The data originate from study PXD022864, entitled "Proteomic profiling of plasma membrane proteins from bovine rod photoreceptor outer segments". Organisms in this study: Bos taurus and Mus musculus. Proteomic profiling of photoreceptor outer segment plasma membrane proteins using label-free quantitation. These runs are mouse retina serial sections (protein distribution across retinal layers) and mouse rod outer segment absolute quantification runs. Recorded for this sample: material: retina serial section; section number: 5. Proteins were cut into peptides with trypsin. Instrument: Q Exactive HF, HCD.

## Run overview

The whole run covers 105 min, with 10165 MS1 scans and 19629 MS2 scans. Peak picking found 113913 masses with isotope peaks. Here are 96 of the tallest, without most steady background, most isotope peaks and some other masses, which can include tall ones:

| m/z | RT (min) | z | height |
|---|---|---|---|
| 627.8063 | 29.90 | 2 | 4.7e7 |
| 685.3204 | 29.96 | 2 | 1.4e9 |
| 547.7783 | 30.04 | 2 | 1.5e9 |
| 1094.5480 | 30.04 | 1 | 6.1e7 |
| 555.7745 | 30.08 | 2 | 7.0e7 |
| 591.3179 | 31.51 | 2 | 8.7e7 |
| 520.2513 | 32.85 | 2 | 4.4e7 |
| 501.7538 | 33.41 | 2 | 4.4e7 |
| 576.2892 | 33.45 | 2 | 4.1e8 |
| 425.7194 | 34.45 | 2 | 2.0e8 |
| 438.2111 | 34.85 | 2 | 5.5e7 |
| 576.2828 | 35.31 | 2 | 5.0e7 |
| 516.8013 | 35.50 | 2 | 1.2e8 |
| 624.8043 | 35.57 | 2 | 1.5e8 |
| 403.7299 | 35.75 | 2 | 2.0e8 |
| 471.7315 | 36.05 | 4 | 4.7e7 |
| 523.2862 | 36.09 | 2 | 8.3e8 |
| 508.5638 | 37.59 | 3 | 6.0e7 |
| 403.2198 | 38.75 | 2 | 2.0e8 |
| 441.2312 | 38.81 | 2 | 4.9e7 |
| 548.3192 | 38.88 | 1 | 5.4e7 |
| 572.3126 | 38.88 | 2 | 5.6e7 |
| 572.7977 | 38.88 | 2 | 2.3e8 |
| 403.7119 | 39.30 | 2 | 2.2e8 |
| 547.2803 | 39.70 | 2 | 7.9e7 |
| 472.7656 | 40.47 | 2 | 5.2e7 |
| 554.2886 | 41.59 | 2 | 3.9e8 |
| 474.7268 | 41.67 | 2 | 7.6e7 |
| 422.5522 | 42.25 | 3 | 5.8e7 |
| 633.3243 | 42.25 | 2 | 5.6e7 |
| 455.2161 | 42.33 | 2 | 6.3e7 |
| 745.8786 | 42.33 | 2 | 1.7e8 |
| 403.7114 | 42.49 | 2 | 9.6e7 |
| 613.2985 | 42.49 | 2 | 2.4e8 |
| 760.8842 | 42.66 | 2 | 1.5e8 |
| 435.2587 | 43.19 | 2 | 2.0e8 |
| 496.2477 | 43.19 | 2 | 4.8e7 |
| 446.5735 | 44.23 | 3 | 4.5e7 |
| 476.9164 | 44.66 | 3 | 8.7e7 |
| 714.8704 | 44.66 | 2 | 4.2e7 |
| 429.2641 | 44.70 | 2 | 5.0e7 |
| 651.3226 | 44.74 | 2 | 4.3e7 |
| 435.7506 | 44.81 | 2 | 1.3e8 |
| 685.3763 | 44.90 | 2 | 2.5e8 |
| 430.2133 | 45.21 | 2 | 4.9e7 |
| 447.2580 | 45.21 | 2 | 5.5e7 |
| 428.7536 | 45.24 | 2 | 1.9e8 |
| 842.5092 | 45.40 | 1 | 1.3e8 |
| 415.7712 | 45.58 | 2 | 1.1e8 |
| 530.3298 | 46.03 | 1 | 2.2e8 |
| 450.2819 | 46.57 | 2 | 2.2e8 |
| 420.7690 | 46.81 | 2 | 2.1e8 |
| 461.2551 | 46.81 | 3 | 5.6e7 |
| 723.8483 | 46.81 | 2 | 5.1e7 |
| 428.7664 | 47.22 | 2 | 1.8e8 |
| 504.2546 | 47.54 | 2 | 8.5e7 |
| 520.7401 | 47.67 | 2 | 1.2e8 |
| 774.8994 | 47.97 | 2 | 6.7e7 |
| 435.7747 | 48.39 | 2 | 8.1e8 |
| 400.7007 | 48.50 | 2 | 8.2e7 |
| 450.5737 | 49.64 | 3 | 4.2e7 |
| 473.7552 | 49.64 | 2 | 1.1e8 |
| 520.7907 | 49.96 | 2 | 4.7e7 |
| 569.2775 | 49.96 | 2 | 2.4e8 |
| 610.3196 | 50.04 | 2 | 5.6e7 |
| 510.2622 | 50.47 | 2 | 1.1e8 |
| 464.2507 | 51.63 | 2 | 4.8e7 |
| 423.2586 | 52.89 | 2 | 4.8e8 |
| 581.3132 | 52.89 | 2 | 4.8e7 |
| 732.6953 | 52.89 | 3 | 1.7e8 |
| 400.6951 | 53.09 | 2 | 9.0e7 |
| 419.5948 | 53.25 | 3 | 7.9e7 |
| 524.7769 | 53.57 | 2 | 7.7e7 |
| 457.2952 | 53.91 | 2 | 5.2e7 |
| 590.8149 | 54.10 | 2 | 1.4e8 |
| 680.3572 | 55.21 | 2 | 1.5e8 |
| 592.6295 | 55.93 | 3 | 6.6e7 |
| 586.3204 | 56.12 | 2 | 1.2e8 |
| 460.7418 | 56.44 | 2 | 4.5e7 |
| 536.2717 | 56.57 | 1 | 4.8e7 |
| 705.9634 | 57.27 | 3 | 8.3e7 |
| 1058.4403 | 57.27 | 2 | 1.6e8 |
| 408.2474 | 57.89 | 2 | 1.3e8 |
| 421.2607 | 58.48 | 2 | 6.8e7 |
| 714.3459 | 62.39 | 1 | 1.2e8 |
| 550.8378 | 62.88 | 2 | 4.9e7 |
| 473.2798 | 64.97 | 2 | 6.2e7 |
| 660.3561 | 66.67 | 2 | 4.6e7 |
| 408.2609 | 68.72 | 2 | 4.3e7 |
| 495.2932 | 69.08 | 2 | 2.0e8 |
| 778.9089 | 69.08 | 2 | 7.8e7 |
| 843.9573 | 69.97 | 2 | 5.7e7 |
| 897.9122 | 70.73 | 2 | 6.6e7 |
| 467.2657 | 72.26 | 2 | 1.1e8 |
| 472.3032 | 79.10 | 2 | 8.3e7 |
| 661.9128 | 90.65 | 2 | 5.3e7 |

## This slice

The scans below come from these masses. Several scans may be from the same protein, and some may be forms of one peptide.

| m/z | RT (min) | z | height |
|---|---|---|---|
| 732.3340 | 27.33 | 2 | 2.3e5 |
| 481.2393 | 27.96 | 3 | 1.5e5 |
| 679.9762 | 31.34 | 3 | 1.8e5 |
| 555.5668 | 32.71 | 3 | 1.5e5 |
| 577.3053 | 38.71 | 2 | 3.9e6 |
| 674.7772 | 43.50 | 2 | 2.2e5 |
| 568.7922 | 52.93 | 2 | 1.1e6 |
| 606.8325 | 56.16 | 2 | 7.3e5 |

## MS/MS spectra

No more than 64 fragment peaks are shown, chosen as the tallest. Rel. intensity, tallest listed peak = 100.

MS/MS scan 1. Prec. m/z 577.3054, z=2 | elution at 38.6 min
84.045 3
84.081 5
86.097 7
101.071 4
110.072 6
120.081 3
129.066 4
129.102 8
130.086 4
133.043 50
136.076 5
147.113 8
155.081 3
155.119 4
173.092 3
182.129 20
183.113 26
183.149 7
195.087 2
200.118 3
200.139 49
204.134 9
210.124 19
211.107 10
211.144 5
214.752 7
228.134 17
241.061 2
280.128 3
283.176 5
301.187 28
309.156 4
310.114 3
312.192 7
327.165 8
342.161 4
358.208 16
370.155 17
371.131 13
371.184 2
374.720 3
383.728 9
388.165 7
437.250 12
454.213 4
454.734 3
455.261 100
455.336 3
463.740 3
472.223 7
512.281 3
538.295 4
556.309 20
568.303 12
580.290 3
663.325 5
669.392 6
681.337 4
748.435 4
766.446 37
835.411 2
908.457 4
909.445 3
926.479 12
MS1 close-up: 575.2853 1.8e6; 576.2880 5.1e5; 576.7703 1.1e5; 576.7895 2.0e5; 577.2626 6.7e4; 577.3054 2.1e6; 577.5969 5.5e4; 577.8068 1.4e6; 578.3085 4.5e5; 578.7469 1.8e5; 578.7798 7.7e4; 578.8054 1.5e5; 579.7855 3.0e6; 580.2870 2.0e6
Top hit: QVC(+57.02)PLTPGPGK 99%
Ions assigned: y_1 (147.113), y_2 (204.134), y_3 (301.187), y_4 (358.208), y_5 (455.261), y_6 (556.309), y_7 (669.392), y_8 (766.446), y_8^2 (383.728), y_9 (926.479), y_9^2 (463.740), b_2 (228.134), b_3 (388.165), y_1-18 (129.102), y_1-17 (130.086), y_3-18 (283.176), y_6-18 (538.295), y_8-18 (748.435), y_8-18^2 (374.720), y_9-18 (908.457), y_9-17 (909.445), y_9-18^2 (454.734), b_2-18 (210.124), b_2-17 (211.107), b_3-18 (370.155), b_5-18 (580.290), b_6-18 (681.337), b_8-18 (835.411), a_1 (101.071), a_2 (200.139), parent-18^2 (568.303), internal PG (155.081), internal PL-28 (183.149), internal PL (211.144), internal PGPG (309.156), internal PLT (312.192), internal C(+57.02)PLT (472.223), immonium Q-17 (84.045), immonium K-17 (84.081), immonium L/I (86.097), immonium C(cam) (133.043)

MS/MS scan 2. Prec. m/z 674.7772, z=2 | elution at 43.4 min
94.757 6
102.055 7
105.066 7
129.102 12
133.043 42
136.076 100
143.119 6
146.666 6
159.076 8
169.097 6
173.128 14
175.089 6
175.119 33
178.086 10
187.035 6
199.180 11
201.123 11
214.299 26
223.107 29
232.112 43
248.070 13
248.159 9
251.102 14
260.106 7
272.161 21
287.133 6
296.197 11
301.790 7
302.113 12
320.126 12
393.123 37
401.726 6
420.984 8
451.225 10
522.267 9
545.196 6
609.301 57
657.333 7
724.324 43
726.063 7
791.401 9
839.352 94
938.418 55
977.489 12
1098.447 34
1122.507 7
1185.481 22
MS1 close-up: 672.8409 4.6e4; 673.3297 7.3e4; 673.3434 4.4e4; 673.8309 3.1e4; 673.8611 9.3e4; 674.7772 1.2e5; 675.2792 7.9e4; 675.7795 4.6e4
Top hit: YSC(+57.02)VDDSAFER 99%
Ions assigned: y_1 (175.119), y_3 (451.225), y_4 (522.267), y_5 (609.301), y_6 (724.324), y_7 (839.352), y_8 (938.418), y_9 (1098.447), y_10 (1185.481), b_2 (251.102), y_2-17 (287.133), b_3-18 (393.123), a_2 (223.107), internal SA (159.076), internal C(+57.02)V-28 (232.112), internal SC(+57.02) (248.070), internal C(+57.02)V (260.106), immonium E (102.055), immonium C(cam) (133.043), immonium Y (136.076)

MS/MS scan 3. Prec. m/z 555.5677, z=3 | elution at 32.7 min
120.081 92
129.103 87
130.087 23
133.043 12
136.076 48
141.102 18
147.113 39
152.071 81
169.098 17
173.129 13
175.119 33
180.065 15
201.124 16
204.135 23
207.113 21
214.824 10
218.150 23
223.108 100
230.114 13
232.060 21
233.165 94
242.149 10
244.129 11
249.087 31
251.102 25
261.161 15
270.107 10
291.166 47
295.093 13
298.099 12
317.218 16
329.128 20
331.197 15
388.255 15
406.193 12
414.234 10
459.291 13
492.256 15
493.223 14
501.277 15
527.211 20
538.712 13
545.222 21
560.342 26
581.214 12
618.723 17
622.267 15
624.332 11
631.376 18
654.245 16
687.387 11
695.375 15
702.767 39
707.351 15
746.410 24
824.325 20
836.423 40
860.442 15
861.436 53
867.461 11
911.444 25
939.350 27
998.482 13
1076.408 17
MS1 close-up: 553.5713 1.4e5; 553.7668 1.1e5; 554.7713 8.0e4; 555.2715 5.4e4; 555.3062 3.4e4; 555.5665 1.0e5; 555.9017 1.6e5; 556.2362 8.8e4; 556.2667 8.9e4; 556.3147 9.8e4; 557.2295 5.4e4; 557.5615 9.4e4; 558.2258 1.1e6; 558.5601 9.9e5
Top hit: LFPAC(+57.02)HDSDESDSGK 99%
Ions assigned: y_1 (147.113), y_2 (204.135), y_3 (291.166), y_4 (406.193), y_5 (493.223), y_6 (622.267), y_8 (824.325), y_9 (939.350), y_10 (1076.408), y_10^2 (538.712), y_11^2 (618.723), y_12^2 (654.245), y_13^2 (702.767), b_2 (261.161), y_1-18 (129.103), y_1-17 (130.087), a_2 (233.165), internal PAC(+57.02) (329.128), internal PAC(+57.02)HD (581.214), immonium F (120.081), immonium C(cam) (133.043)

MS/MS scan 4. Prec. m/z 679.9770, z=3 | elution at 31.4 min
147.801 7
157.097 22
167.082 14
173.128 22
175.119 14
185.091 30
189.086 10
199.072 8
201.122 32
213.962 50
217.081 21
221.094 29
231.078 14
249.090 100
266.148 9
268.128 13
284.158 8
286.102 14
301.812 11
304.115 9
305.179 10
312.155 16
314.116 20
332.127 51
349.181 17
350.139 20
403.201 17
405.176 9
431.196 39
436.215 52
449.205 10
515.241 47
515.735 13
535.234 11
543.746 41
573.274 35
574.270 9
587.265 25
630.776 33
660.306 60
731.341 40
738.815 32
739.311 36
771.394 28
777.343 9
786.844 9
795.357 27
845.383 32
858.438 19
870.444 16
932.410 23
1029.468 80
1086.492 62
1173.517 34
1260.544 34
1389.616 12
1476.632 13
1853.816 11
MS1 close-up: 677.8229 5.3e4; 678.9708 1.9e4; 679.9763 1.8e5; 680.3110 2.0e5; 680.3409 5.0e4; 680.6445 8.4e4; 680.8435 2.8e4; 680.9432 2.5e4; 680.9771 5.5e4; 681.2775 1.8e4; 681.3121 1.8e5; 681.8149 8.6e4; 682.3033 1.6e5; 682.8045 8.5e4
Top hit: M(+15.99)TTVLSESSGPSNASHSSSR 99%
Ions assigned: y_1 (175.119), y_3 (349.181), y_4 (436.215), y_5 (573.274), y_6 (660.306), y_7 (731.341), y_8 (845.383), y_9 (932.410), y_10 (1029.468), y_10^2 (515.241), y_11 (1086.492), y_11^2 (543.746), y_12 (1173.517), y_12^2 (587.265), y_13 (1260.544), y_13^2 (630.776), y_14 (1389.616), y_15 (1476.632), y_15^2 (738.815), y_16^2 (795.357), b_2 (249.090), b_3 (350.139), b_4 (449.205), y_11-17^2 (535.234), y_16-17^2 (786.844), b_2-64 (185.091), b_2-18 (231.078), b_3-18 (332.127), b_4-18 (431.196), a_2 (221.094), internal TV-28 (173.128), internal SE-28 (189.086), internal SE-18 (199.072), internal TV (201.122), internal SE (217.081), internal SES-18 (286.102), internal SES (304.115), y_15^2 M+1 (739.311)

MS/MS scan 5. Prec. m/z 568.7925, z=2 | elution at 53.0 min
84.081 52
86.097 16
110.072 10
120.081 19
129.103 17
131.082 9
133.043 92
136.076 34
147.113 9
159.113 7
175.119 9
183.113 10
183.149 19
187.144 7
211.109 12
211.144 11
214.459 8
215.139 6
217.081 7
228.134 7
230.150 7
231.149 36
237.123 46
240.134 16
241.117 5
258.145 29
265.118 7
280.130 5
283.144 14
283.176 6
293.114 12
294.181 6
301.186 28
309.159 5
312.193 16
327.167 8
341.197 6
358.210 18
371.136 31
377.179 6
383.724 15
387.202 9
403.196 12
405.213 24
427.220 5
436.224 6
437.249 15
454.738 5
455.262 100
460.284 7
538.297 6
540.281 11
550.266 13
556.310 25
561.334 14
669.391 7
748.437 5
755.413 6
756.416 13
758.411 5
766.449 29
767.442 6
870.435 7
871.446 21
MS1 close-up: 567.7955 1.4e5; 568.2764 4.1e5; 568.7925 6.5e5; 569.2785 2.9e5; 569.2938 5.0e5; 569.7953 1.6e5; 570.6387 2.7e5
Relative to scan 1, the neutral mass is about 17.03 Da lighter. The peaks in common include that scan's y_1, y_3, y_4, y_5, y_6, y_7, y_8 and y_8^2. Moved by the same mass: that scan's b_2 to 211.109, b_3 to 371.136.
Top hit: (-17.03)-QVC(+57.02)PLTPGPGK 99%
Ions assigned: y_1 (147.113), y_3 (301.186), y_4 (358.210), y_5 (455.262), y_5^2 (228.134), y_6 (556.310), y_7 (669.391), y_8 (766.449), y_8^2 (383.724), b_2 (211.109), b_3 (371.136), y_1-18 (129.103), y_3-18 (283.176), y_6-18 (538.297), y_8-18 (748.437), y_9-18^2 (454.738), a_2 (183.113), internal PLT-18 (294.181), internal PGPG (309.159), internal PLT (312.193), immonium K-17 (84.081), immonium L/I (86.097), immonium C(cam) (133.043)

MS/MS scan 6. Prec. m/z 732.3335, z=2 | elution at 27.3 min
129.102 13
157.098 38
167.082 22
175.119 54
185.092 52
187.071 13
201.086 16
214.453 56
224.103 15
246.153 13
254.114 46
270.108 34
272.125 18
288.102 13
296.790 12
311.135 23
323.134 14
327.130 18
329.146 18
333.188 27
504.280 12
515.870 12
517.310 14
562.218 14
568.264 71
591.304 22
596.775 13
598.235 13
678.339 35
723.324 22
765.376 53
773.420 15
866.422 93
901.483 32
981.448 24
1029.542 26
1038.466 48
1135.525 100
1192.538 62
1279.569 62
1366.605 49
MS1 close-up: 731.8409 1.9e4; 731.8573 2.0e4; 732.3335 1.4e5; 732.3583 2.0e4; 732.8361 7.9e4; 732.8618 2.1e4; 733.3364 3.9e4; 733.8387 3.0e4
Top hit: PSSGPGDTSSSSLER 99%
Ions assigned: y_1 (175.119), y_4 (504.280), y_5 (591.304), y_6 (678.339), y_7 (765.376), y_8 (866.422), y_9 (981.448), y_10 (1038.466), y_11 (1135.525), y_11^2 (568.264), y_12 (1192.538), y_12^2 (596.775), y_13 (1279.569), y_14 (1366.605), b_2 (185.092), b_3 (272.125), b_4 (329.146), b_7 (598.235), b_2-18 (167.082), b_3-18 (254.114), b_4-18 (311.135), a_2 (157.098), parent-18^2 (723.324), internal PGD (270.108), internal GPGD (327.130)

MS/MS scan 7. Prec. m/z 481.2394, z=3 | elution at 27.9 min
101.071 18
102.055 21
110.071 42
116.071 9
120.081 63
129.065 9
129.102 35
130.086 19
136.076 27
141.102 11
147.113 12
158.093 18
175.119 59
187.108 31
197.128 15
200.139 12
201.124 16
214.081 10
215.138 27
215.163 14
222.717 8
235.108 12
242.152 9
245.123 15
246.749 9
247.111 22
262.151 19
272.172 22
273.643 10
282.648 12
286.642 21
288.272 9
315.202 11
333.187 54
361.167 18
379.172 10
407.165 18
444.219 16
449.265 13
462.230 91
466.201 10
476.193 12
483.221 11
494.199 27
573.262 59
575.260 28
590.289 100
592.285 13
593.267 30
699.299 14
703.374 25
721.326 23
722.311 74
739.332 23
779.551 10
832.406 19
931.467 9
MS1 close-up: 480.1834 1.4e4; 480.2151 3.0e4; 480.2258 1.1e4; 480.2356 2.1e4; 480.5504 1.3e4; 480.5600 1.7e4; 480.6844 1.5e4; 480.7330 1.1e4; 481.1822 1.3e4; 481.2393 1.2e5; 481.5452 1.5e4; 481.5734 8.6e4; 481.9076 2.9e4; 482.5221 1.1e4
Top hit: QGTHSVEIQEASR 99%
Ions assigned: y_1 (175.119), y_2 (262.151), y_3 (333.187), y_4 (462.230), y_5 (590.289), y_6 (703.374), y_7 (832.406), b_7 (739.332), y_2-17 (245.123), y_4-18 (444.219), y_5-17 (573.262), y_5-18^2 (286.642), b_4-17 (407.165), b_5-17 (494.199), b_5-18^2 (247.111), b_6-18 (592.285), b_6-17 (593.267), b_7-18 (721.326), b_7-17 (722.311), b_7-18^2 (361.167), a_1 (101.071), a_2 (158.093), internal SV (187.108), internal IQ (242.152), immonium E (102.055), immonium H (110.071)

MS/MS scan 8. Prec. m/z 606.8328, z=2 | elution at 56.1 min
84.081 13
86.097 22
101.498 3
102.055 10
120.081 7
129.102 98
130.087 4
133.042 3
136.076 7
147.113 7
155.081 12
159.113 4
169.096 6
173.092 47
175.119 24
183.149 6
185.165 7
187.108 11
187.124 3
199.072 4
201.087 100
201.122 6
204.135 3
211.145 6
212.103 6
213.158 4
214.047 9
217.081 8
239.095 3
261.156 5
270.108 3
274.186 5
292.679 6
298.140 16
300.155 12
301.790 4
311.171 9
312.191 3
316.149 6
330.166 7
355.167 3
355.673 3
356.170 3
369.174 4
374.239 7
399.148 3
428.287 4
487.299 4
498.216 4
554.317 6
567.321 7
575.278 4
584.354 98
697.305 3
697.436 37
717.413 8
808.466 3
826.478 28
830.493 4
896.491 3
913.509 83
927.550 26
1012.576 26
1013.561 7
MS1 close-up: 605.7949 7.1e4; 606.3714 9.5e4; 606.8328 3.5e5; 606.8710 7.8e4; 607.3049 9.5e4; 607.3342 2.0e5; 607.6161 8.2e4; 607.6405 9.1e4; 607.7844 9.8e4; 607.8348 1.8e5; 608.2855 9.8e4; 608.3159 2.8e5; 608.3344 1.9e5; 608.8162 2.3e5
Top hit: AEVSELPNVVR 99%
Ions assigned: y_1 (175.119), y_2 (274.186), y_4 (487.299), y_5 (584.354), y_5^2 (292.679), y_6 (697.436), y_7 (826.478), y_8 (913.509), y_9 (1012.576), b_2 (201.087), b_3 (300.155), y_5-17 (567.321), y_7-18 (808.466), y_8-17 (896.491), b_4-18 (369.174), b_5-18 (498.216), a_2 (173.092), internal VS-28 (159.113), internal VS-18 (169.096), internal LP-28 (183.149), internal VS (187.108), internal SE-18 (199.072), internal LP (211.145), internal PN (212.103), internal SE (217.081), internal EVS-18 (298.140), internal PNV (311.171), internal EVS (316.149), internal SEL (330.166), immonium L/I (86.097), immonium E (102.055)

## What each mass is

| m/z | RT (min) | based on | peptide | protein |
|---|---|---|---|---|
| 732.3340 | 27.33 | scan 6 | PSSGPGDTSSSSLER | Dnmt3a |
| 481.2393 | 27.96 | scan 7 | QGTHSVEIQEASR | Rp1l1 |
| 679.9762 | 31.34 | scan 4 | M(+15.99)TTVLSESSGPSNASHSSSR | C2cd2l |
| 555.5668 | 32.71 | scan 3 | LFPAC(+57.02)HDSDESDSGK | Dnmt3a |
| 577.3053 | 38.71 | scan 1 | QVC(+57.02)PLTPGPGK | C2cd2l |
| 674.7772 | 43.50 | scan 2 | YSC(+57.02)VDDSAFER | Pcif1 |
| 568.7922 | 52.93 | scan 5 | (-17.03)-QVC(+57.02)PLTPGPGK | C2cd2l |
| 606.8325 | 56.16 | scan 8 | AEVSELPNVVR | Gars1 |

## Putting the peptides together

- Scans 1, 4 and 5: 2 peptides of Phospholipid transfer protein C2CD2L (C2cd2l, Q80X80). These scans cover residues 383-393 and 478-497 of its 706 residues.
- Scans 3 and 6: 2 peptides of DNA (cytosine-5)-methyltransferase 3A (Dnmt3a, O88508). These scans cover residues 2-16 and 379-393 of its 908 residues.